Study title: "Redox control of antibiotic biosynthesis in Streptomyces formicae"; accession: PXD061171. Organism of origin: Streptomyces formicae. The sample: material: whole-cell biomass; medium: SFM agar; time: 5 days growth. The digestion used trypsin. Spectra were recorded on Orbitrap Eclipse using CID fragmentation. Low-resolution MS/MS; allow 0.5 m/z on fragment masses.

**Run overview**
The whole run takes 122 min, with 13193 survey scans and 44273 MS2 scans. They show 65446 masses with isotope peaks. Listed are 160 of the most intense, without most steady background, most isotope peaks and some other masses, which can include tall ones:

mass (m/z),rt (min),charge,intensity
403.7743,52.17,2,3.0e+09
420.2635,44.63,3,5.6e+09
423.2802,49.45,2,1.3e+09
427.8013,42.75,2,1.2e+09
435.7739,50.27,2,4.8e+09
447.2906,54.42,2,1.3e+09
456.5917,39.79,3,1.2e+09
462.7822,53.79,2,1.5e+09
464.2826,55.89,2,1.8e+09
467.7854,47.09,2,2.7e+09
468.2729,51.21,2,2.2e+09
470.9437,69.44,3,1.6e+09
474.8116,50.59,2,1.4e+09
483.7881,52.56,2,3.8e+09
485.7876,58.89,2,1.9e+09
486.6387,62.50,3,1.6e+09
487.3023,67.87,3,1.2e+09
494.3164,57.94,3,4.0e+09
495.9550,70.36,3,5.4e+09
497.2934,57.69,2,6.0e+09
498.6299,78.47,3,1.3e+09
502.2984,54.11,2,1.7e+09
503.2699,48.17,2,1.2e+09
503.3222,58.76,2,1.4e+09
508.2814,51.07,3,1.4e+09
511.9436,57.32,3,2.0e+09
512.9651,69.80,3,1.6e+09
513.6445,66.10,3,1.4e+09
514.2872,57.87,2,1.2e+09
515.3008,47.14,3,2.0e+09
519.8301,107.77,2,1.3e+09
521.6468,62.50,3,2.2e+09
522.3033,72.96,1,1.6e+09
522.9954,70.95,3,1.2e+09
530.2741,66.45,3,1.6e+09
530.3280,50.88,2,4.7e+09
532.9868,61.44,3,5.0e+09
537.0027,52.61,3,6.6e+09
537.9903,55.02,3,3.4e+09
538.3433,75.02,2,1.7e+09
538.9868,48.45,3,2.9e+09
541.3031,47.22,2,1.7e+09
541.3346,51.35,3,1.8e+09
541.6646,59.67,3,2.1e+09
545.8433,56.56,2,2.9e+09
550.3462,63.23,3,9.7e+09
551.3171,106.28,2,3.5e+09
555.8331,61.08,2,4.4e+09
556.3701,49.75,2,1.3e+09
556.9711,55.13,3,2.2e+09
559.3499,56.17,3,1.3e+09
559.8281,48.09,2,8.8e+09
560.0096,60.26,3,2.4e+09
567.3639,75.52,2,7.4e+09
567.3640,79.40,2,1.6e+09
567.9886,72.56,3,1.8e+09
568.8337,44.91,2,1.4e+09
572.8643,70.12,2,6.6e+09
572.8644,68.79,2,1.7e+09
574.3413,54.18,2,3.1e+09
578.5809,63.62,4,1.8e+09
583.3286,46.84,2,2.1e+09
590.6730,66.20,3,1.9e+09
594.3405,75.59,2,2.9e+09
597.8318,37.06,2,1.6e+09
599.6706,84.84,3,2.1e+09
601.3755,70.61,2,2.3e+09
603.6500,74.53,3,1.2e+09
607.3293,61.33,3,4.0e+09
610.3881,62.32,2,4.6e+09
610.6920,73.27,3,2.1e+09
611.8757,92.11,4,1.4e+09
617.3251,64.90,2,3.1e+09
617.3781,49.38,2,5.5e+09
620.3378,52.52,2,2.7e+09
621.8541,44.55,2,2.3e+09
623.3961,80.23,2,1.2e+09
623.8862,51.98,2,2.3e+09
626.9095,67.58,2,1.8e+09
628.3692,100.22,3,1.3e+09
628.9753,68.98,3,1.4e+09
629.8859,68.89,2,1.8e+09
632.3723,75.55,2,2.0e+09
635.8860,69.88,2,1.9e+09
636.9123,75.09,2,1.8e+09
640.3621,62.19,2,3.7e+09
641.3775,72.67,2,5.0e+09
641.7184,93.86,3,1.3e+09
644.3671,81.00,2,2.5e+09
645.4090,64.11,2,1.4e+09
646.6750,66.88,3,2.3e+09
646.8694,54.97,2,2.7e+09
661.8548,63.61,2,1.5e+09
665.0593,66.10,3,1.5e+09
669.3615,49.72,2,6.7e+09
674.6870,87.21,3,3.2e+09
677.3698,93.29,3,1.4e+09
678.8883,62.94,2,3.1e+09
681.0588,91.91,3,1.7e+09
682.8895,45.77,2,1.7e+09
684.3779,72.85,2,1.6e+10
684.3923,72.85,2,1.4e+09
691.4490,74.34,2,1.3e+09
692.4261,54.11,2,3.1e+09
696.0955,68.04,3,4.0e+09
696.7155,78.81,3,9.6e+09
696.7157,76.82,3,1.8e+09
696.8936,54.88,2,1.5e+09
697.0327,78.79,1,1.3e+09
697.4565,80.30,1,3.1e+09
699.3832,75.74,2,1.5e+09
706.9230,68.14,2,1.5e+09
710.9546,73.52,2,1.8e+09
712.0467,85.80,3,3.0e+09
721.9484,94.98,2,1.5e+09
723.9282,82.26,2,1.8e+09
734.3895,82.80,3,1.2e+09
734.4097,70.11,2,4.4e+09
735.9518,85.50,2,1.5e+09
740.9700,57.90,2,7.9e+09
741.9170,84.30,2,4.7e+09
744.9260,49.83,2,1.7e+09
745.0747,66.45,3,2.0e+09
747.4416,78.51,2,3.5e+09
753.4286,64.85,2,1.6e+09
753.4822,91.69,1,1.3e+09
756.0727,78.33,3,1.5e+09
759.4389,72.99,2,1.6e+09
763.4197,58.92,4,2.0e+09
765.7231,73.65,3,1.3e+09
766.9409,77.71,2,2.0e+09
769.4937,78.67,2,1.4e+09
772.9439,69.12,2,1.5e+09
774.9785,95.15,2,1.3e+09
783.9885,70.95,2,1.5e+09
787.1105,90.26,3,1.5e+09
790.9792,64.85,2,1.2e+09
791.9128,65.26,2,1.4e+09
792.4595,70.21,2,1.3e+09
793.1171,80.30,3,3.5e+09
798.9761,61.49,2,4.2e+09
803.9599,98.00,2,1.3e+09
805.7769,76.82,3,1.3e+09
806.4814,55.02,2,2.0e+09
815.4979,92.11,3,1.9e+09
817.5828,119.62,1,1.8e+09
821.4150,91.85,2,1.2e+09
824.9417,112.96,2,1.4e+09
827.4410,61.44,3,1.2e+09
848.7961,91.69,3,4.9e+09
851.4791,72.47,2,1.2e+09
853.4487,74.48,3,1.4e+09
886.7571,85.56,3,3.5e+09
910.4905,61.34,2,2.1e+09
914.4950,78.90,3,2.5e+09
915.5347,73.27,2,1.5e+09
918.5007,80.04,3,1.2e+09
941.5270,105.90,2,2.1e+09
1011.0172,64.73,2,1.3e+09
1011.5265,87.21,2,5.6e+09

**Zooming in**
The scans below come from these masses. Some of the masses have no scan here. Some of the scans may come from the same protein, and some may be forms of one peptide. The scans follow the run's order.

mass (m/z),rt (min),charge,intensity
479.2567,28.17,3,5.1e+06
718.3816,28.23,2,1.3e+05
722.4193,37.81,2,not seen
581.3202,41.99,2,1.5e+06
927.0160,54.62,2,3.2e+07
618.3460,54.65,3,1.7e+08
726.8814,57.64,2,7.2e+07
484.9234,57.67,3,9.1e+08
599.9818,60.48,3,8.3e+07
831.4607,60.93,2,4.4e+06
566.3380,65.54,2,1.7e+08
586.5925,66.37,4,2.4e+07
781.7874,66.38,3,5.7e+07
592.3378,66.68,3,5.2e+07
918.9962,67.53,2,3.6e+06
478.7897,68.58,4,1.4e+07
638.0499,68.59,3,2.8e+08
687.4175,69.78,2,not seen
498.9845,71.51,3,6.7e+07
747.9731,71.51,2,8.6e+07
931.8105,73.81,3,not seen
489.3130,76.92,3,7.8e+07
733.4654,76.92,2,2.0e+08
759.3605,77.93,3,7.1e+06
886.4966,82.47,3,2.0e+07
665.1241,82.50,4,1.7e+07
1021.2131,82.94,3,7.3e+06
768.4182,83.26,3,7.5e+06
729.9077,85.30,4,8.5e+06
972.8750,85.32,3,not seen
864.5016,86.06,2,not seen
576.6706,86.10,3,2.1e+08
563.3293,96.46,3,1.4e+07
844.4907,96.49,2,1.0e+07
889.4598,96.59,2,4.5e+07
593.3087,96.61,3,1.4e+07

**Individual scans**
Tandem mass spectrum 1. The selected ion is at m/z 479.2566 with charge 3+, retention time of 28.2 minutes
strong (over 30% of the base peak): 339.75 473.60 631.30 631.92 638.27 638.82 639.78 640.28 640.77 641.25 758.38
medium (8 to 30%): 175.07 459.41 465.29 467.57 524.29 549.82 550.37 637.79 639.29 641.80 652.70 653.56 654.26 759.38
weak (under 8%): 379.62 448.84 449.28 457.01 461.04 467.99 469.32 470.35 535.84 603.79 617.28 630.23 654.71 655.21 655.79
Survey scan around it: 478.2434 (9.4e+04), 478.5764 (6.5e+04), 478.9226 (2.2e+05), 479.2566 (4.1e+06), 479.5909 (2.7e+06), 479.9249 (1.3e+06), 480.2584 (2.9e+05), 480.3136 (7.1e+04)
Labelled peaks: y1 at 175.07, b3 2+ at 339.75, b5 2+ at 457.01, b1 at 465.29, prec-H2O 3+ at 473.60, y4 at 524.29, b7 2+ at 549.82, b8 2+ at 631.30, y6 at 758.38, y6 13C at 759.38
First choice: (+304.21)-C(+57.02)GRPHSVYR - 0.95
Source protein: Type Z 30S ribosomal protein S14 (J4032_03860, A0ABY3WDX0)

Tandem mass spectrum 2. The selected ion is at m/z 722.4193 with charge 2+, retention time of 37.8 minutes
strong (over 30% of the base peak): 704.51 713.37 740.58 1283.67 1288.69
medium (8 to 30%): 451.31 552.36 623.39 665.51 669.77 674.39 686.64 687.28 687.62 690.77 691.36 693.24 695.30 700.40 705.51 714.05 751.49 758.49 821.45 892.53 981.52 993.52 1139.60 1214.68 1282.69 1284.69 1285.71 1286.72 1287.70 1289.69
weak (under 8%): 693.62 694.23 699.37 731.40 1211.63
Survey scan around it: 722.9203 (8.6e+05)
Labelled peaks: y1 at 451.31, y2 at 552.36, y3 at 623.39, b4 at 693.24, prec-H2O 2+ at 713.37, y4 at 751.49, b5 at 821.45, b6 at 892.53, y6 at 981.52, b7 at 993.52
First choice: (+304.21)-GTTEQATK(+304.21) - 0.99
Source protein: Ferric hydroxamate ABC transporter, periplasmic substrate binding protein FhuD (KY5_0692c, A0A291Q1U5)

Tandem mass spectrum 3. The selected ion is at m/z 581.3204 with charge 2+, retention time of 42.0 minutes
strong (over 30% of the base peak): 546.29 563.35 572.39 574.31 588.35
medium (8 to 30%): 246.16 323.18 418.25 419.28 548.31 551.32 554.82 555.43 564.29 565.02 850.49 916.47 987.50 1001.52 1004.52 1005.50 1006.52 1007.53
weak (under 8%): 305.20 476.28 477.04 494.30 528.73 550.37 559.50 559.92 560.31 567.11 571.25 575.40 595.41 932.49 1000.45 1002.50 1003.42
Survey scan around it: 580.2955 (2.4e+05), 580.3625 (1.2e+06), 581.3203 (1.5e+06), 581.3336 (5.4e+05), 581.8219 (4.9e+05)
Labelled peaks: b6 2+ at 494.30, a3 at 546.29, y4-NH3 at 571.25, prec-H2O 2+ at 572.39, b3 at 574.31, b3 13C at 575.40, y4 at 588.35, b5 at 850.49, b6 at 987.50
First choice: (+304.21)-GPDIYHR - 0.70
Source protein: Putative serine protease (KY5_4342, A0A291QC37), if the peptide is right

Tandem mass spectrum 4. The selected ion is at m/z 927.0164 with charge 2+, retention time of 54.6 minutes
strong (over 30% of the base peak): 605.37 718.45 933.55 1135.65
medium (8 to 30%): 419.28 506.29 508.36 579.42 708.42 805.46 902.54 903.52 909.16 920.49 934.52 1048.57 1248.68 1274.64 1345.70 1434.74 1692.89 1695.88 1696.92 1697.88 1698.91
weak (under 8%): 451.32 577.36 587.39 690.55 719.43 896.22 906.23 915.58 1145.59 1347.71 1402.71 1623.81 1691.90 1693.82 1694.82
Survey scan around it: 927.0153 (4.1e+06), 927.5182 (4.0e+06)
Labelled peaks: b1 at 419.28, y1 at 451.32, b2 at 506.29, y2 at 508.36, a3 at 577.36, y3 at 579.42, b3-H2O at 587.39, b3 at 605.37, y4 at 708.42, b4 at 718.45, b4 13C at 719.43, b5 at 805.46, b6-H2O at 902.54, y6-H2O at 915.58, b6 at 920.49, y6 at 933.55, y6 13C at 934.52, y7 at 1048.57, y8 at 1135.65, b8 at 1145.59, y9 at 1248.68, b9 at 1274.64, b10 at 1345.70, y10 at 1347.71, b11 at 1402.71, y11 at 1434.74
First choice: (+304.21)-NSVISDPQEAGK(+304.21) - 0.99
Source protein: ABC transport protein BldKB (KY5_5222c, A0A291QEL2)

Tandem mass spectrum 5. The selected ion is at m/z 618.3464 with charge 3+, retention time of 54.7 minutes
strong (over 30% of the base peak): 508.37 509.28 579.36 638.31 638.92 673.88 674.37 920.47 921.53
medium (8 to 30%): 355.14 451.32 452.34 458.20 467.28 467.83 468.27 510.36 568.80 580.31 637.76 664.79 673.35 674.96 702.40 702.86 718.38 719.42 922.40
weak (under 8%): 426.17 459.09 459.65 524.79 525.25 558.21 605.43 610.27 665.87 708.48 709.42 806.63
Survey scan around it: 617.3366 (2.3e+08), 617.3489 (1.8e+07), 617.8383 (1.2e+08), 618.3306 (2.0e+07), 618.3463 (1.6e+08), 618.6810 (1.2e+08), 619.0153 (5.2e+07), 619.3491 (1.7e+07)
The same neutral mass as scan 4, in a different charge state and at about the same time. The peaks in common include scan 4's b3, b6, y1, y2, y3 and y4.
Labelled peaks: y1 at 451.32, y6-H2O 2+ at 458.20, y6 2+ at 467.28, y2 at 508.37, y7 2+ at 525.25, y8 2+ at 568.80, y3 at 579.36, b3 at 605.43, b9 2+ at 638.31, b10 2+ at 673.35, y10 2+ at 674.37, y4 at 708.48, b4 or y11 2+ at 718.38, b6 at 920.47
First choice: (+304.21)-NSVISDPQEAGK(+304.21) - 0.99
Source protein: ABC transport protein BldKB (KY5_5222c, A0A291QEL2)

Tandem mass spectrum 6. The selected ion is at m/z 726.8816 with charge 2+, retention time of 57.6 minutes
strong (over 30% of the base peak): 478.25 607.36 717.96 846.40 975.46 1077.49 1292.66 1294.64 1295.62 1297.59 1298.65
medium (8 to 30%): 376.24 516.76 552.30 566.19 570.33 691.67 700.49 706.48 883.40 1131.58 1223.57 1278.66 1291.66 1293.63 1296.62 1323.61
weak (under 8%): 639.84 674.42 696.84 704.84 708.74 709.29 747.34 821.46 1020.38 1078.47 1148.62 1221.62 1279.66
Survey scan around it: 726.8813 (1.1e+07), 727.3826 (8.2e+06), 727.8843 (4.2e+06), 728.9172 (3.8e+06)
Labelled peaks: b1 at 376.24, y4 at 478.25, b7 2+ at 516.76, b3-H2O at 552.30, b8 2+ at 566.19, b3 at 570.33, y5 at 607.36, b9 2+ at 639.84, prec-H2O 2+ at 717.96, b5 at 846.40, y7 at 883.40, b6 at 975.46, y8 at 1020.38, y9 at 1077.49, y9 13C at 1078.47, b8 at 1131.58, b9 at 1278.66, b9 13C at 1279.66
First choice: (+304.21)-AGHFEEGVFR - 0.99
Source protein: Aspartate--tRNA ligase (aspS, A0A291QBJ1)

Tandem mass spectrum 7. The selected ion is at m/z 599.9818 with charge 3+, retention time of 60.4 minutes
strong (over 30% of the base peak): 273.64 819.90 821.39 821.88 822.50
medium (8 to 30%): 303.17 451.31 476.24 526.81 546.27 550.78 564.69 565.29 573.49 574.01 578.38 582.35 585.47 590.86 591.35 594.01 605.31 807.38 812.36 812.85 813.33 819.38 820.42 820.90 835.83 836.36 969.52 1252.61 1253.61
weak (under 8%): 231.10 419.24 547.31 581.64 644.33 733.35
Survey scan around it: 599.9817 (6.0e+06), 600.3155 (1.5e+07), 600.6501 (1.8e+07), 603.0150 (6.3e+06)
Labelled peaks: y4 2+ at 273.64, b3 2+ at 303.17, b2 at 419.24, y4 at 546.27, prec-H2O 3+ at 594.01, b3 at 605.31, y5-NH3 at 644.33, b4 at 733.35, y6-NH3 at 807.38, b11 2+ at 812.36, b8 at 1252.61, b8 13C at 1253.61
First choice: (+304.21)-GGWQQLYDTNRR - 0.90
Source protein: Putative secreted protein (KY5_7364, A0A291QLE7)

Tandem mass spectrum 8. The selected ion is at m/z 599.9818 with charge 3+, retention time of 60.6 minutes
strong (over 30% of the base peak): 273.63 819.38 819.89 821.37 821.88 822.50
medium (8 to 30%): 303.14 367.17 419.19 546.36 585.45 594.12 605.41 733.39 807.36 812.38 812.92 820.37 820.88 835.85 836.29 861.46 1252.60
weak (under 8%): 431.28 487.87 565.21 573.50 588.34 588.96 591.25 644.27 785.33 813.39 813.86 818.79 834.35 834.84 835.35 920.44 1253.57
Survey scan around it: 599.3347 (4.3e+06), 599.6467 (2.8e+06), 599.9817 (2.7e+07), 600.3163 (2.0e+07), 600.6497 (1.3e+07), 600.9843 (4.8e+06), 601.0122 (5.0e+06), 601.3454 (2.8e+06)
Same precursor as scan 7 and at about the same time. Shared peaks include scan 7's b2, b3, b3 2+, b4, b8, b11 2+, y4 and y4 2+.
Labelled peaks: y4 2+ at 273.63, b3 2+ at 303.14, b4 2+ at 367.17, b2 at 419.19, b5 2+ at 431.28, b6 2+ at 487.87, y4 at 546.36, prec-H2O 3+ at 594.12, b3 at 605.41, y5-NH3 at 644.27, b4 at 733.39, y6-NH3 at 807.36, b11 2+ at 812.38, b5 at 861.46, y7-NH3 at 920.44, b8 at 1252.60, b8 13C at 1253.57
First choice: (+304.21)-GGWQQLYDTNRR - 0.99
Source protein: Putative secreted protein (KY5_7364, A0A291QLE7)

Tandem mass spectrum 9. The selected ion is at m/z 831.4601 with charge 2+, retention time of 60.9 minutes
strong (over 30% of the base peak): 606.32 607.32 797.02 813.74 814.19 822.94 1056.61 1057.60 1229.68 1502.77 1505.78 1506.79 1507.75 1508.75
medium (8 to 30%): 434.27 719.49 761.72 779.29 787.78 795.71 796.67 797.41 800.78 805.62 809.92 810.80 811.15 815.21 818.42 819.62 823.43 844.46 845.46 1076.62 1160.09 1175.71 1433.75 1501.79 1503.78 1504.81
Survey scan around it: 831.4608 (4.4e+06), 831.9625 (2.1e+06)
Labelled peaks: b1 at 434.27, b3 at 606.32, b4 at 719.49, b5 at 818.42, b5 13C at 819.62, prec-H2O 2+ at 822.94, y8 at 844.46, y10 at 1056.61, b8-H2O at 1057.60
First choice: (+304.21)-EGDIVTGVVQQGR - 0.90
Source protein: Transcription termination/antitermination protein NusA (nusA, A0A291QH72)

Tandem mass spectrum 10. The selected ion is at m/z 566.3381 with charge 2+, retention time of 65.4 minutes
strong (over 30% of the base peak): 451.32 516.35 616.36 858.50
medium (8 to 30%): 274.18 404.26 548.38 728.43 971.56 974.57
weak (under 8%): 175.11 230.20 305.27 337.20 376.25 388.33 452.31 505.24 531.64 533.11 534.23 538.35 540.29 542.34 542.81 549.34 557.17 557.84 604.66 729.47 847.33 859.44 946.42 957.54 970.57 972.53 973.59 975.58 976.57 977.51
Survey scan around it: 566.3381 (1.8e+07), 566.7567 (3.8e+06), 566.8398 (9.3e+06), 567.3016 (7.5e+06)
Labelled peaks: y1 at 175.11, y2 at 274.18, a1 at 376.25, b1 at 404.26, y4 at 516.35, b3 at 616.36, y6 at 728.43, b4 at 729.47, b5 at 858.50, b5 13C at 859.44, b6 at 957.54
First choice: (+304.21)-VPDLEVR - 0.98
Source protein: ABC transport protein BldKB (KY5_5222c, A0A291QEL2)

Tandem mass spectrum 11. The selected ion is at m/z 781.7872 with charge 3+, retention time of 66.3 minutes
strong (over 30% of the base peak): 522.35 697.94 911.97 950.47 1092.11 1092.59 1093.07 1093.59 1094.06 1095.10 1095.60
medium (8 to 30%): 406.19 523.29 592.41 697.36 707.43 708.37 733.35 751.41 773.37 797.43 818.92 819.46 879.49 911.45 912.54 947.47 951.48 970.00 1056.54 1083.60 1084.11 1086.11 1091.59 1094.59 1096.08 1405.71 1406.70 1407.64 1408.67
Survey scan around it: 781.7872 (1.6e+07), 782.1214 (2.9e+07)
Labelled peaks: b1 at 406.19, y2 at 522.35, y2 13C at 523.29, b2 at 592.41, y7 2+ at 697.94, b3 at 707.43, b3 13C at 708.37, y8 2+ or y4-H2O at 733.35, y4 at 751.41, b9 2+ at 797.43, y10 2+ at 819.46, b5 at 879.49, b11 2+ at 911.97, b12 2+ at 947.47, b6 at 950.47, b6 13C at 951.48, y12 2+ at 970.00
First choice: (+304.21)-TWDTAAPLK(+304.21)NDAK(+304.21) - 0.99
Source protein: Ferric hydroxamate ABC transporter, periplasmic substrate binding protein FhuD (KY5_0692c, A0A291Q1U5)

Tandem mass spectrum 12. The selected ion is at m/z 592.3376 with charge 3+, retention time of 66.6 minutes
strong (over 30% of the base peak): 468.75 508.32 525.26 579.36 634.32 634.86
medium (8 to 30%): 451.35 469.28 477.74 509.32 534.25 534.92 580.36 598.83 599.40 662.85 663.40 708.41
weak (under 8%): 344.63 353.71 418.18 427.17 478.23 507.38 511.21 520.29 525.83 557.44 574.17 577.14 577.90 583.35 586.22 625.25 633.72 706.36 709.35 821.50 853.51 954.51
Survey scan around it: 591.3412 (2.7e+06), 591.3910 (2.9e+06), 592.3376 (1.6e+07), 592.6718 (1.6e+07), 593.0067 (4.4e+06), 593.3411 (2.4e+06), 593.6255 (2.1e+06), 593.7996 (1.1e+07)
Labelled peaks: b3 2+ at 353.71, b4 2+ at 427.17, y1 at 451.35, b5-H2O 2+ at 468.75, b5 2+ at 477.74, y2 at 508.32, y2 13C at 509.32, b6-H2O 2+ at 525.26, b6 2+ at 534.25, y3 at 579.36, y3 13C at 580.36, b7 2+ at 598.83, b8 2+ at 634.32, b9 2+ at 662.85, b3 at 706.36, y4 at 708.41, y4 13C at 709.35, y5 at 821.50, b4 at 853.51, b5 at 954.51
First choice: (+304.21)-HYTFTLEAGK(+304.21) - 0.99
Source protein: tRNA (adenine(58)-N(1))-methyltransferase TrmI (KY5_1453c, A0A291Q421)

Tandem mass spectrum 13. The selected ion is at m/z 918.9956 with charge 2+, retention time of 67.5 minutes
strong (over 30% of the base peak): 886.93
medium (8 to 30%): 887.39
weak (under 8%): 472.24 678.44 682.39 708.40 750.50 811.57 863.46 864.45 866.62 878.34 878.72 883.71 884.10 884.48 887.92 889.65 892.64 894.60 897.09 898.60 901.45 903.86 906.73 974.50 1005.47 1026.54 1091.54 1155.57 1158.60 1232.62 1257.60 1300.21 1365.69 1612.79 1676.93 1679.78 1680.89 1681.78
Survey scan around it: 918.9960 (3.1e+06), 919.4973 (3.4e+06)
Labelled peaks: y4 at 472.24, y6 at 682.39, b4 at 750.50, b5 at 863.46, y8 at 974.50, b6 at 1026.54, b7 at 1155.57, y10 at 1158.60, y11 at 1257.60, b9 at 1365.69
First choice: (+304.21)-QM(+15.99)VAIYEPIPAER - 0.90
Source protein: ABC transport protein BldKB (KY5_5222c, A0A291QEL2)

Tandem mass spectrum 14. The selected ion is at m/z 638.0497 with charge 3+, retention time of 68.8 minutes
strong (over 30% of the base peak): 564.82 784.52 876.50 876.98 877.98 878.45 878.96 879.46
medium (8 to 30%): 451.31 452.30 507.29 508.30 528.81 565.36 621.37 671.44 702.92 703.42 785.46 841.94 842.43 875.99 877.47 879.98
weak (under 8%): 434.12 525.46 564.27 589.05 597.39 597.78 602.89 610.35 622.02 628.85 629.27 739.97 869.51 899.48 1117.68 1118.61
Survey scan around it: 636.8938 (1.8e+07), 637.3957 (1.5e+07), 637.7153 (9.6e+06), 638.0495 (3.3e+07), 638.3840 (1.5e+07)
Labelled peaks: y1 at 451.31, b3 2+ at 507.29, y2 at 508.30, b4 2+ at 564.82, b5 2+ at 621.37, y3 at 671.44, b6 2+ at 702.92, y7 2+ at 739.97, y4 at 784.52, y4 13C at 785.46, y5 at 899.48
First choice: (+304.21)-EK(+304.21)FDLYGK(+304.21) - 0.99
Source protein: ABC transport protein BldKB (KY5_5222c, A0A291QEL2)

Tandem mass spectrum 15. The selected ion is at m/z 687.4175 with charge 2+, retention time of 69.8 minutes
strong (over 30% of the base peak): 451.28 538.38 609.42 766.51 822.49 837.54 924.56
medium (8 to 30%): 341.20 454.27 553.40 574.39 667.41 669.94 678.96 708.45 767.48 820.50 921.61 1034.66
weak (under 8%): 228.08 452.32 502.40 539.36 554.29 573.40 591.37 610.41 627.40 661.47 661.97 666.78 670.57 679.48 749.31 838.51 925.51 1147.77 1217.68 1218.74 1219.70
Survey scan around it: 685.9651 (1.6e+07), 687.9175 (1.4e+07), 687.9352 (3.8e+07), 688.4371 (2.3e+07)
Labelled peaks: y1 at 451.28, b2 at 553.40, b2 13C at 554.29, y4 at 708.45
First choice: (+304.21)-FTLEAGK(+304.21) - 0.45; alternatively (+304.21)-M(+15.99)LGGSRK(+304.21) as its M+1 isotope - 0.15
Source protein: tRNA (adenine(58)-N(1))-methyltransferase TrmI (KY5_1453c, A0A291Q421), if the peptide is right

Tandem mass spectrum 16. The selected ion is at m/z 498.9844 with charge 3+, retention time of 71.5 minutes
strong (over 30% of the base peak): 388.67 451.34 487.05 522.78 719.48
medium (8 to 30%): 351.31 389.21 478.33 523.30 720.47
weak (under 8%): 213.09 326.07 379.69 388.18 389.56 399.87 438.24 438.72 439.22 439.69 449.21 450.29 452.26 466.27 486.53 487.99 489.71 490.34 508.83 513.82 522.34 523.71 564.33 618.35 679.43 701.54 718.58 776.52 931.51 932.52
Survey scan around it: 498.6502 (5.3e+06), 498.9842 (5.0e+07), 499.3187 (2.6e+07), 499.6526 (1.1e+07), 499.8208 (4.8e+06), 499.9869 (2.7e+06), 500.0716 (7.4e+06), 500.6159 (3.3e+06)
Labelled peaks: b4-H2O 2+ at 351.31, y4 2+ at 388.67, b5-H2O 2+ at 399.87, y5 2+ at 439.22, y1 at 451.34, y1 13C at 452.26, b6 2+ at 466.27, y6 2+ at 489.71, b7-H2O 2+ at 513.82, b7 2+ at 522.78, y2 at 564.33, b3 at 618.35, y3 at 679.43, b4-H2O at 701.54, b4 at 719.48, b4 13C at 720.47, y4 at 776.52, b6 at 931.51, b6 13C at 932.52
First choice: (+304.21)-VLTTPDIK(+304.21) - 0.99
Source protein: ABC transport protein BldKB (KY5_5222c, A0A291QEL2)

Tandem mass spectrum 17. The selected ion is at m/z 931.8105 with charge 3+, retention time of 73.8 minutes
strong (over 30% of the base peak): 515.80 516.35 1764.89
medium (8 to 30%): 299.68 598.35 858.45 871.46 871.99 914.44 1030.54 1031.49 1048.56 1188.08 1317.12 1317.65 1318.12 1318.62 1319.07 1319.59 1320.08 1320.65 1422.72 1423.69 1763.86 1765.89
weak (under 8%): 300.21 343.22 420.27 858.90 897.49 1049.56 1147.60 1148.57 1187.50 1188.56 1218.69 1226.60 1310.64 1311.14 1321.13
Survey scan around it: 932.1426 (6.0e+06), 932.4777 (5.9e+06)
Labelled peaks: y5 2+ at 299.68, y3 at 343.22, b1 at 420.27, y9 2+ at 515.80, y5 at 598.35, y7-H2O at 858.45, y9 at 1030.54, y9 13C at 1031.49, b9 at 1048.56, b9 13C at 1049.56, b10 at 1147.60, b10 13C at 1148.57, y24 2+ at 1188.08, b11 at 1218.69, b22 2+ at 1226.60, b24 2+ at 1310.64, b13 at 1422.72, b13 13C at 1423.69, b16 at 1763.86, b16 13C at 1764.89
First choice: (+304.21)-DATSGAGAIVAGFPEDGPYDVRPAR - 0.90
Source protein: Putative serine protease (KY5_4342, A0A291QC37)

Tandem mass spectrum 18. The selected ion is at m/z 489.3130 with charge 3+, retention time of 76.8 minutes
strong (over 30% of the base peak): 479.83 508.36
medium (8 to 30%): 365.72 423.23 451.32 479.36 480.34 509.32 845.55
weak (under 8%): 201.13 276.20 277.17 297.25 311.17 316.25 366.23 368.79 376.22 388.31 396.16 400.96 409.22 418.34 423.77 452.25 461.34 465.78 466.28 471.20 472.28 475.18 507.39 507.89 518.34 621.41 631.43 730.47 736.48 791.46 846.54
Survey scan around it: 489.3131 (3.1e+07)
Labelled peaks: b4 2+ at 365.72, y4 2+ at 368.79, y5 2+ at 418.34, b5 2+ at 423.23, y1 at 451.32, y1 13C at 452.25, y6-H2O 2+ at 465.78, b6 2+ at 479.83, y2 at 508.36, y2 13C at 509.32, b2 at 518.34, y3 at 621.41, b3 at 631.43, b4 at 730.47, y4 at 736.48, b5 at 845.55, b5 13C at 846.54
First choice: (+304.21)-NVLVDIGK(+304.21) - 0.99
Source protein: Transcription termination/antitermination protein NusA (nusA, A0A291QH72)

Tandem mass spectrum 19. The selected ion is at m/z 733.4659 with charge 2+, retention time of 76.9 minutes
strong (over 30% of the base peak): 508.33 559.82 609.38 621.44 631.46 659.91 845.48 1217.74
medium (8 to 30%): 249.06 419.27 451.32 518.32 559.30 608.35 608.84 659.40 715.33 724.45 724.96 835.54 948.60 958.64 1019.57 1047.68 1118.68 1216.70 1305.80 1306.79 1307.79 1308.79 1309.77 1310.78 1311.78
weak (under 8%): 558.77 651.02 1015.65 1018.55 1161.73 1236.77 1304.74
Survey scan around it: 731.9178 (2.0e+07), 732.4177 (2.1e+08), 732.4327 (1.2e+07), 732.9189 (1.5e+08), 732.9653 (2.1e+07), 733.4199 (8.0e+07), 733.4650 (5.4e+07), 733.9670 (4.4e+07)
Same neutral mass as scan 18, in a different charge state and at about the same time. The peaks in common include that scan's b2, b3, b5, y1, y2 and y3.
Labelled peaks: b1 at 419.27, y1 at 451.32, y2 at 508.33, b2 at 518.32, y3 at 621.44, b3 at 631.46, prec-H2O 2+ at 724.45, y5 at 835.54, b5 at 845.48, y6 at 948.60, b6 at 958.64, b7 at 1015.65, y7 at 1047.68
First choice: (+304.21)-NVLVDIGK(+304.21) - 0.99
Source protein: Transcription termination/antitermination protein NusA (nusA, A0A291QH72)

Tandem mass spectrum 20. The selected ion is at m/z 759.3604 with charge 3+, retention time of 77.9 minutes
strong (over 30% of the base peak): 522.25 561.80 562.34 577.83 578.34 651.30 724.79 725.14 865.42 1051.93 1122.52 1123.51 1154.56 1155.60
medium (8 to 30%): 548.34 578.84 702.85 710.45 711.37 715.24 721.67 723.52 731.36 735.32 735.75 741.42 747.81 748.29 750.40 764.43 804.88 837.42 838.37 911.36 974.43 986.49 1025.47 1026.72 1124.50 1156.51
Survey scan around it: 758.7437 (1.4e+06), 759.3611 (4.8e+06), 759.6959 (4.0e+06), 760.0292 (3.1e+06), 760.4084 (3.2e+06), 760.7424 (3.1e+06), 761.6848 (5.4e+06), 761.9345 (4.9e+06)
Labelled peaks: y4 at 522.25, y9 2+ at 561.80, y5 at 651.30, b10-H2O 2+ at 711.37, y12-H2O 2+ at 747.81, b4 at 764.43, y6 at 837.42, y14 2+ at 865.42, b5 at 911.36, y8 or b6 at 1025.47, b15 2+ at 1051.93, y9 at 1122.52, b7 at 1154.56, b7 13C at 1155.60
First choice: (+304.21)-EIGC(+57.02)FNEPTSWESM(+15.99)IR - 0.99
Source protein: tRNA (adenine(58)-N(1))-methyltransferase TrmI (KY5_1453c, A0A291Q421)

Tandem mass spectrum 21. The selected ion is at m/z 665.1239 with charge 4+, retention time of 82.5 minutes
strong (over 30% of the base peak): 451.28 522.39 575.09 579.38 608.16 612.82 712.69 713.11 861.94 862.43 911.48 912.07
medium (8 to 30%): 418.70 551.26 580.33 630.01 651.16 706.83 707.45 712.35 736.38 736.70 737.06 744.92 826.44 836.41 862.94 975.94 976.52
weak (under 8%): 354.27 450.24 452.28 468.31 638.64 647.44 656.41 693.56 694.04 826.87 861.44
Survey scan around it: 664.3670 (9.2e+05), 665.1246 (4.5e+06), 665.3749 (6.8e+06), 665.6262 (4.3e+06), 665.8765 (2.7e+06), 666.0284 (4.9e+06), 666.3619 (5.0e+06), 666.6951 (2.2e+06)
Labelled peaks: y4 2+ at 354.27, y5 2+ at 418.70, y1 at 451.28, y1 13C at 452.28, y6 2+ at 468.31, y2 at 522.39, y3 at 579.38, y3 13C at 580.33, y4 at 707.45, b8-NH3 2+ or b8-H2O 2+ at 736.38, b8 2+ at 744.92, b9 2+ at 826.44, y5 at 836.41, b10 2+ at 861.94, b11 2+ at 911.48, b12 2+ at 975.94
First choice: (+304.21)-K(+304.21)FFDGLGDYAVEQGAK(+304.21) - 0.99
Source protein: Aspartate--tRNA ligase (aspS, A0A291QBJ1)

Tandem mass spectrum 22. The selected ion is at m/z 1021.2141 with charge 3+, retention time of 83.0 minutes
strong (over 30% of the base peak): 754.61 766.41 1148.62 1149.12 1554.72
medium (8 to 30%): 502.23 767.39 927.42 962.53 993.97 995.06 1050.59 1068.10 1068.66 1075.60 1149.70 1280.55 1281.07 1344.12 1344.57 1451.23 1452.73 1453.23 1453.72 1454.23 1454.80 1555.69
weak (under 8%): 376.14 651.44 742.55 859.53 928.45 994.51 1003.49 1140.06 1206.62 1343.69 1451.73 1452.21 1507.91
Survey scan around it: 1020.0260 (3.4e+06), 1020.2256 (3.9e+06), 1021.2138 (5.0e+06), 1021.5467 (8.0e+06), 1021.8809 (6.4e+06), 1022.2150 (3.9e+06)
Labelled peaks: b1 at 376.14, y4 at 502.23, b4 at 651.44, b9 2+ at 754.61, b5 at 766.41, b5 13C at 767.39, b11 2+ at 859.53, y7 at 927.42, y7 13C at 928.45, b7 at 962.53, y14 2+ at 993.97, y15 2+ at 1050.59, b15 2+ at 1068.10, b8 at 1075.60, y17 2+ at 1148.62, y18 2+ at 1206.62, b18 2+ at 1280.55, y21 2+ at 1344.12, y11 at 1344.57, b9 at 1507.91, y13 at 1554.72, y13 13C at 1555.69
First choice: (+304.21)-AAGFDPVIK(+304.21)PLNSTDFYDQAQR - 0.90
Source protein: ABC transport protein BldKB (KY5_5222c, A0A291QEL2)

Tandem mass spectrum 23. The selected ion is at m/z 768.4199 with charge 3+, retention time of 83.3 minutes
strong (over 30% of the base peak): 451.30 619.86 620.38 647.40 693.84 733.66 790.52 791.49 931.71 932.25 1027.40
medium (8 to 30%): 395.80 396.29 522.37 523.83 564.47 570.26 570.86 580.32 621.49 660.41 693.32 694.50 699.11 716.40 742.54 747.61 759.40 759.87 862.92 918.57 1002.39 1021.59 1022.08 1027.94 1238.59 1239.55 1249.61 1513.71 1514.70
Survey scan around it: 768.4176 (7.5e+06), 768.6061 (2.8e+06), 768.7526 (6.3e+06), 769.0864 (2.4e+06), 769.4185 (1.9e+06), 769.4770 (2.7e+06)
Labelled peaks: y4 2+ at 395.80, y1 at 451.30, b7 2+ at 570.26, y2 at 580.32, b8 2+ at 619.86, b9 2+ at 693.84, y10-H2O 2+ at 759.87, y4 at 790.52, y4 13C at 791.49, b12 2+ at 862.92, y5 at 918.57, b8 at 1238.59, b10 at 1513.71
First choice: (+304.21)-SFVEQEDVFQPIEK(+304.21) - 0.90
Source protein: Aspartate--tRNA ligase (aspS, A0A291QBJ1)

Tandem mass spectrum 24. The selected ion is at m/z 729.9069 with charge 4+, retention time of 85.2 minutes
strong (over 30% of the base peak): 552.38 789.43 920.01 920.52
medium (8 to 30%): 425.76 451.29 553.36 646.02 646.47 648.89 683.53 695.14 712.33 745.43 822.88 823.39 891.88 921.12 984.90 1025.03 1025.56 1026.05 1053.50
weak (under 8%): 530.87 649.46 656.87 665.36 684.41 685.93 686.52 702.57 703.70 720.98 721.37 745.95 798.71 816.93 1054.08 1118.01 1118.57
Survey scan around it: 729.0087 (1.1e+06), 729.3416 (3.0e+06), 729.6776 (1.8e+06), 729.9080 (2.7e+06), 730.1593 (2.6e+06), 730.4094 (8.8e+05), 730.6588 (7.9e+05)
Labelled peaks: y1 at 451.29, y2 at 552.38, y2 13C at 553.36, b9 2+ at 648.89, y3-H2O at 665.36, y3 at 683.53, y3 13C at 684.41, b12 2+ at 798.71, b15 2+ at 920.01, b17 2+ at 1025.56, b18 2+ at 1053.50
First choice: (+304.21)-DIAPVLNLRPSDAGDPIGQMTK(+304.21) - 0.90
Source protein: Ferric hydroxamate ABC transporter, periplasmic substrate binding protein FhuD (KY5_0692c, A0A291Q1U5)

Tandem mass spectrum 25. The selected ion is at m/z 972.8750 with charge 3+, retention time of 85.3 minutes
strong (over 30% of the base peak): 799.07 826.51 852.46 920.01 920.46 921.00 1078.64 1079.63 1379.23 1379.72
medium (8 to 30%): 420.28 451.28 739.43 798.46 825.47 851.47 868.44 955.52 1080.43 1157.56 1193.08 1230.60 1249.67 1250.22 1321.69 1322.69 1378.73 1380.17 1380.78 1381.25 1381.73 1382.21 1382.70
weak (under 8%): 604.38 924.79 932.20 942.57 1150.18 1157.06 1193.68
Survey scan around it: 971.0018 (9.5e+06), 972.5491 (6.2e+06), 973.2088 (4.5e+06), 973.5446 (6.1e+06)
Same neutral mass as scan 24, in a different charge state and at about the same time. The peaks in common include scan 24's b12 2+, b15 2+ and y1.
Labelled peaks: b1 at 420.28, y1 at 451.28, b3 at 604.38, y18 3+ at 739.43, b12 2+ at 798.46, y5-NH3 at 851.47, y5 at 868.44, b15 2+ at 920.46, y7 at 1078.64, y7 13C at 1079.63, y19 2+ at 1157.56, y20 2+ at 1193.08, y8 at 1193.68, y21 2+ at 1249.67, y10 at 1321.69
First choice: (+304.21)-DIAPVLNLRPSDAGDPIGQMTK(+304.21) - 0.90
Source protein: Ferric hydroxamate ABC transporter, periplasmic substrate binding protein FhuD (KY5_0692c, A0A291Q1U5)

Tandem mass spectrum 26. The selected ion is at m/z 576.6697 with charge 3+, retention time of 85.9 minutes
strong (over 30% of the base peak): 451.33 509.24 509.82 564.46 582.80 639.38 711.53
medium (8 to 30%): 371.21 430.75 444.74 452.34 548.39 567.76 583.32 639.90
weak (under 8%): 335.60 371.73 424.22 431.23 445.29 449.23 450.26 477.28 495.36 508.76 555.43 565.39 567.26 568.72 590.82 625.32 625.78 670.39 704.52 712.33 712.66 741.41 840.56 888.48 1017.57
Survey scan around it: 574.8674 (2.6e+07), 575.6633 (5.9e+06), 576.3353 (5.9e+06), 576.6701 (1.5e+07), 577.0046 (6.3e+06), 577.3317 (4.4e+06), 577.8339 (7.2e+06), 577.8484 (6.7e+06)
Labelled peaks: b4 2+ at 371.21, b5 2+ at 444.74, y1 at 451.33, y1 13C at 452.34, b6 2+ at 509.24, b2 at 555.43, y2 at 564.46, y2 13C at 565.39, b7 2+ at 582.80, b8 2+ at 639.38, b3 at 670.39, y3 at 711.53, y3 13C at 712.33, b4 at 741.41, y4 at 840.56, b5 at 888.48, b6 at 1017.57
First choice: (+304.21)-HLDAFEFLK(+304.21) - 0.99
Source protein: Adenosine deaminase (add, A0A291QEQ8)

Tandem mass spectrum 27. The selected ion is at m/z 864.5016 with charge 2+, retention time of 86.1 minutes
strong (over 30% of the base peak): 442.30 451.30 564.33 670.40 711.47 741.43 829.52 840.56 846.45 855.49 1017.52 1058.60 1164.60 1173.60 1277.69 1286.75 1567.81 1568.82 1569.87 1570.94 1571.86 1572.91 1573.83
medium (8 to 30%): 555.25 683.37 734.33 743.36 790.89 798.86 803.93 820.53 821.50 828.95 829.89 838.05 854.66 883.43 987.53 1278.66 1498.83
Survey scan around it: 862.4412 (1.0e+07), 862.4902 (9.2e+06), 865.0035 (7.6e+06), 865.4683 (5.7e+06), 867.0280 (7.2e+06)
Same neutral mass as scan 26, at another charge and at about the same time. Recurring here: scan 26's b2, b3, b4, b6, y1, y2, y3 and y4.
Labelled peaks: b1 at 442.30, y1 at 451.30, b2 at 555.25, y2 at 564.33, b3 at 670.40, y3 at 711.47, b4 at 741.43, y4 at 840.56, prec-H2O 2+ at 855.49, y5 at 987.53, b6 at 1017.52, y6 at 1058.60, b7 at 1164.60, y7 at 1173.60, b8 at 1277.69, b8 13C at 1278.66, y8 at 1286.75
First choice: (+304.21)-HLDAFEFLK(+304.21) - 0.99
Source protein: Adenosine deaminase (add, A0A291QEQ8)

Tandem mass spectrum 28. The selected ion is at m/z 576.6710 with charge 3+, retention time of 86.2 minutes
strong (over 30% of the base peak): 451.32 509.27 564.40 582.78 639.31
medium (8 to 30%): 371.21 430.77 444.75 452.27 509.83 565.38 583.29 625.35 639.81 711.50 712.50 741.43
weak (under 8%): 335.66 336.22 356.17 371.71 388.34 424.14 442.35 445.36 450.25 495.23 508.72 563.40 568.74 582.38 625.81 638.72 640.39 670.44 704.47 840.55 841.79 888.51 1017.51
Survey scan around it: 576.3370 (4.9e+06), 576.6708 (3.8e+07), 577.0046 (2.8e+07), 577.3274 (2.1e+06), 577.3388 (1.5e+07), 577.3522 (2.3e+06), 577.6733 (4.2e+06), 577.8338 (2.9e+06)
Same neutral mass as scan 27, at another charge and at about the same time. Shared peaks include that scan's b1, b3, b4, b6, y1, y2, y3 and y4.
Labelled peaks: b3 2+ at 335.66, y3 2+ at 356.17, b4 2+ at 371.21, b1 at 442.35, b5 2+ at 444.75, y1 at 451.32, y1 13C at 452.27, b6 2+ at 509.27, y2 at 564.40, y2 13C at 565.38, b7 2+ at 582.78, b8 2+ at 639.31, b3 at 670.44, y3 at 711.50, y3 13C at 712.50, b4 at 741.43, y4 at 840.55, b5 at 888.51, b6 at 1017.51
First choice: (+304.21)-HLDAFEFLK(+304.21) - 0.99
Source protein: Adenosine deaminase (add, A0A291QEQ8)

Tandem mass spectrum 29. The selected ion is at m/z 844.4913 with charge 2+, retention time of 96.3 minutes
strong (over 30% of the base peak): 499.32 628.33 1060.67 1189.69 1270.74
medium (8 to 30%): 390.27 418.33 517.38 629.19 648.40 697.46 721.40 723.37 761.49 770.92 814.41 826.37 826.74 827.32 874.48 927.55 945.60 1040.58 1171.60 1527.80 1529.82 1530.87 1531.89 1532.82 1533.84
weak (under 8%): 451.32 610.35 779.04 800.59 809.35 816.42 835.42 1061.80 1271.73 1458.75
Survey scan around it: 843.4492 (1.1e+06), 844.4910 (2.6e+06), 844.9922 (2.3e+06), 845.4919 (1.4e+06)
Labelled peaks: a1 at 390.27, b1 at 418.33, y4 at 499.32, b2 at 517.38, y5-H2O at 610.35, y5 at 628.33, y5 13C at 629.19, b3 at 648.40, b4 at 761.49, y7 at 814.41, prec-H2O 2+ at 835.42, b5 at 874.48, y8 at 927.55, b6 at 945.60, y9 at 1040.58, b7 at 1060.67, b7 13C at 1061.80, y10 at 1171.60, b8 at 1189.69, y11 at 1270.74, y11 13C at 1271.73
First choice: (+304.21)-IVMLLADEPNIR - 0.99
Source protein: Aspartate--tRNA ligase (aspS, A0A291QBJ1)

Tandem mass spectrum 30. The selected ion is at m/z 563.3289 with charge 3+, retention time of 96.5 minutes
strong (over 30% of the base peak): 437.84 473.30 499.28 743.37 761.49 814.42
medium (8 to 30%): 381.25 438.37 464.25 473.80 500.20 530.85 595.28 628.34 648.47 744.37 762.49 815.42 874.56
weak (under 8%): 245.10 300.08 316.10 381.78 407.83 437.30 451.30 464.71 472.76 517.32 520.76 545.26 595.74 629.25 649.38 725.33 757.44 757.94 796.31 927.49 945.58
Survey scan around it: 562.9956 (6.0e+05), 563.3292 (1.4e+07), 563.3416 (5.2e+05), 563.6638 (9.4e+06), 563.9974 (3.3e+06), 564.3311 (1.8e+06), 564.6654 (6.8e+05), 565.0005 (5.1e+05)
Same neutral mass as scan 29, at another charge and at about the same time. The peaks in common include scan 29's b3, b4, b5, b6, y4, y5, y7 and y8.
Labelled peaks: b4 2+ at 381.25, y7 2+ at 407.83, b5 2+ at 437.84, y8 2+ at 464.25, b6 2+ at 473.30, y4 at 499.28, y4 13C at 500.20, b2 at 517.32, y9 2+ at 520.76, b7 2+ at 530.85, b8 2+ at 595.28, y5 at 628.34, y5 13C at 629.25, b3 at 648.47, b3 13C at 649.38, y6-H2O at 725.33, y6 at 743.37, y6 13C at 744.37, b11 2+ at 757.44, b4 at 761.49, b4 13C at 762.49, y7 at 814.42, y7 13C at 815.42, b5 at 874.56, y8 at 927.49, b6 at 945.58
First choice: (+304.21)-IVMLLADEPNIR - 0.99
Source protein: Aspartate--tRNA ligase (aspS, A0A291QBJ1)

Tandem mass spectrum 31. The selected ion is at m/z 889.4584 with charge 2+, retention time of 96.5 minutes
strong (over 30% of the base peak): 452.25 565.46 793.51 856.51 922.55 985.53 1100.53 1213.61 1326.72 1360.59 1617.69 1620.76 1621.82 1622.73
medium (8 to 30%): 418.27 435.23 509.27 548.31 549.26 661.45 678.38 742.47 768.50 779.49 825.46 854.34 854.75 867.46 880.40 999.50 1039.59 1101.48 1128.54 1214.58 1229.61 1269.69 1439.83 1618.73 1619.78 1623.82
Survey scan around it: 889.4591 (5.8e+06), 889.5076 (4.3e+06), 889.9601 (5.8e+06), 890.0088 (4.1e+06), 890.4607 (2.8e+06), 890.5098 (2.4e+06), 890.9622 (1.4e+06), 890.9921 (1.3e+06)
Labelled peaks: b1 at 418.27, y5 at 509.27, b4 at 779.49, prec-H2O 2+ at 880.40, y9 at 999.50, b6 at 1039.59, y10 at 1128.54, y11 at 1229.61, b8 at 1269.69, y12 at 1360.59
First choice: (+304.21)-LMTELFTEYGGGR - 0.95
Source protein: Aspartate--tRNA ligase (aspS, A0A291QBJ1)

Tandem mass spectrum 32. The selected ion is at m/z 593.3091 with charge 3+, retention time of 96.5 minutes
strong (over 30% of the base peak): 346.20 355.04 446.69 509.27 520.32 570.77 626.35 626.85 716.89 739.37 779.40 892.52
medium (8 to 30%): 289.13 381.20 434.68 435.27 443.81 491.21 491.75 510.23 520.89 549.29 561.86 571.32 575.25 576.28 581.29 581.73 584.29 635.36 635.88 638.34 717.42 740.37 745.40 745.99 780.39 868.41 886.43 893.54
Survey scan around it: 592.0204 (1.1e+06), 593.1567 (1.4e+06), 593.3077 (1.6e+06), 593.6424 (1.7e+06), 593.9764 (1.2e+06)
Labelled peaks: y3 at 289.13, y4 at 346.20, y8 2+ at 443.81, y5-H2O or y9-H2O 2+ at 491.21, y5 at 509.27, y5 13C at 510.23, b6 2+ at 520.32, b2 at 549.29, b7-H2O 2+ at 561.86, b7 2+ at 570.77, b8-H2O 2+ at 626.35, b8 2+ at 635.36, y6 at 638.34, b9 2+ at 716.89, y7 at 739.37, y7 13C at 740.37, b10 2+ at 745.40, b4 at 779.40, b4 13C at 780.39, y8-H2O at 868.41, y8 at 886.43, b5 at 892.52, b5 13C at 893.54
First choice: (+304.21)-LMTELFTEYGGGR - 0.99
Source protein: Aspartate--tRNA ligase (aspS, A0A291QBJ1)

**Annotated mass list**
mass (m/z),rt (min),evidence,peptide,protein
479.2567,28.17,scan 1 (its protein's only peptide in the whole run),(+304.21)-C(+57.02)GRPHSVYR,Type Z 30S ribosomal protein S14 (A0ABY3WDX0) (rests on one peptide)
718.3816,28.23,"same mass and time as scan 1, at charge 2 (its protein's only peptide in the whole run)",(+304.21)-C(+57.02)GRPHSVYR,Type Z 30S ribosomal protein S14 (A0ABY3WDX0) (rests on one peptide)
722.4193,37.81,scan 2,(+304.21)-GTTEQATK(+304.21),"Ferric hydroxamate ABC transporter, periplasmic substrate binding protein FhuD (A0A291Q1U5)"
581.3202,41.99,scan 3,(+304.21)-GPDIYHR (uncertain),"Putative serine protease (A0A291QC37), if the peptide is right"
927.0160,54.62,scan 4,(+304.21)-NSVISDPQEAGK(+304.21),ABC transport protein BldKB (A0A291QEL2)
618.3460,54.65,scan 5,(+304.21)-NSVISDPQEAGK(+304.21),ABC transport protein BldKB (A0A291QEL2)
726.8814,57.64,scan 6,(+304.21)-AGHFEEGVFR,aspS
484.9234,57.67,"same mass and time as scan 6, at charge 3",(+304.21)-AGHFEEGVFR,aspS
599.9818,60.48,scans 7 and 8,(+304.21)-GGWQQLYDTNRR,Putative secreted protein (A0A291QLE7)
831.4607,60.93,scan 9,(+304.21)-EGDIVTGVVQQGR,nusA
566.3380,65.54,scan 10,(+304.21)-VPDLEVR,ABC transport protein BldKB (A0A291QEL2)
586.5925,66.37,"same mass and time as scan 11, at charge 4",(+304.21)-TWDTAAPLK(+304.21)NDAK(+304.21),"Ferric hydroxamate ABC transporter, periplasmic substrate binding protein FhuD (A0A291Q1U5)"
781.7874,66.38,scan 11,(+304.21)-TWDTAAPLK(+304.21)NDAK(+304.21),"Ferric hydroxamate ABC transporter, periplasmic substrate binding protein FhuD (A0A291Q1U5)"
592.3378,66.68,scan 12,(+304.21)-HYTFTLEAGK(+304.21),tRNA (adenine(58)-N(1))-methyltransferase TrmI (A0A291Q421)
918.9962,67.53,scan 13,(+304.21)-QM(+15.99)VAIYEPIPAER,ABC transport protein BldKB (A0A291QEL2)
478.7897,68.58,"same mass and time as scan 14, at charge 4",(+304.21)-EK(+304.21)FDLYGK(+304.21),ABC transport protein BldKB (A0A291QEL2)
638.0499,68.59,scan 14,(+304.21)-EK(+304.21)FDLYGK(+304.21),ABC transport protein BldKB (A0A291QEL2)
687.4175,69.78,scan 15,(+304.21)-FTLEAGK(+304.21) (only a guess),"tRNA (adenine(58)-N(1))-methyltransferase TrmI (A0A291Q421), if the peptide is right"
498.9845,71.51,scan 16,(+304.21)-VLTTPDIK(+304.21),ABC transport protein BldKB (A0A291QEL2)
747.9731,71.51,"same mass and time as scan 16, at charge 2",(+304.21)-VLTTPDIK(+304.21),ABC transport protein BldKB (A0A291QEL2)
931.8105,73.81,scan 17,(+304.21)-DATSGAGAIVAGFPEDGPYDVRPAR,Putative serine protease (A0A291QC37)
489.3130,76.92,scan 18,(+304.21)-NVLVDIGK(+304.21),nusA
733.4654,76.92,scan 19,(+304.21)-NVLVDIGK(+304.21),nusA
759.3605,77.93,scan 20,(+304.21)-EIGC(+57.02)FNEPTSWESM(+15.99)IR,tRNA (adenine(58)-N(1))-methyltransferase TrmI (A0A291Q421)
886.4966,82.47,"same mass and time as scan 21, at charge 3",(+304.21)-K(+304.21)FFDGLGDYAVEQGAK(+304.21),aspS
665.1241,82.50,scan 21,(+304.21)-K(+304.21)FFDGLGDYAVEQGAK(+304.21),aspS
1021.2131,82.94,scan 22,(+304.21)-AAGFDPVIK(+304.21)PLNSTDFYDQAQR,ABC transport protein BldKB (A0A291QEL2)
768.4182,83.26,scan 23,(+304.21)-SFVEQEDVFQPIEK(+304.21),aspS
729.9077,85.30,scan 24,(+304.21)-DIAPVLNLRPSDAGDPIGQMTK(+304.21),"Ferric hydroxamate ABC transporter, periplasmic substrate binding protein FhuD (A0A291Q1U5)"
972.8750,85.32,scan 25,(+304.21)-DIAPVLNLRPSDAGDPIGQMTK(+304.21),"Ferric hydroxamate ABC transporter, periplasmic substrate binding protein FhuD (A0A291Q1U5)"
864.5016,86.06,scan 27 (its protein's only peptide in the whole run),(+304.21)-HLDAFEFLK(+304.21),add (rests on one peptide)
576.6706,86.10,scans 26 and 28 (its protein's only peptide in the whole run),(+304.21)-HLDAFEFLK(+304.21),add (rests on one peptide)
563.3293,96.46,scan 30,(+304.21)-IVMLLADEPNIR,aspS
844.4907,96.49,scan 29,(+304.21)-IVMLLADEPNIR,aspS
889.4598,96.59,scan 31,(+304.21)-LMTELFTEYGGGR,aspS
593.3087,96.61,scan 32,(+304.21)-LMTELFTEYGGGR,aspS

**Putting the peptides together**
- Scans 2, 11, 24 and 25: 3 peptides of Ferric hydroxamate ABC transporter, periplasmic substrate binding protein FhuD (KY5_0692c, A0A291Q1U5). These scans cover residues 88-100, 137-158 and 168-175 of its 328 residues.
- Scans 4, 5, 10, 13, 14, 16 and 22: 6 peptides of ABC transport protein BldKB (KY5_5222c, A0A291QEL2). These scans cover residues 313-325, 329-336, 357-363, 400-407, 455-476 and 530-541 of its 594 residues.
- Scans 6, 21, 23, 29, 30, 31 and 32: 5 peptides of Aspartate--tRNA ligase (aspS, A0A291QBJ1). These scans cover residues 242-268, 333-348, 414-423 and 536-547 of its 592 residues.
- Scans 9, 18 and 19: 2 peptides of Transcription termination/antitermination protein NusA (nusA, A0A291QH72). These scans cover residues 114-126 and 130-137 of its 329 residues.
- Scans 12 and 20: 2 peptides of tRNA (adenine(58)-N(1))-methyltransferase TrmI (KY5_1453c, A0A291Q421). These scans cover residues 29-38 and 224-239 of its 300 residues. Scan 15 may belong here too.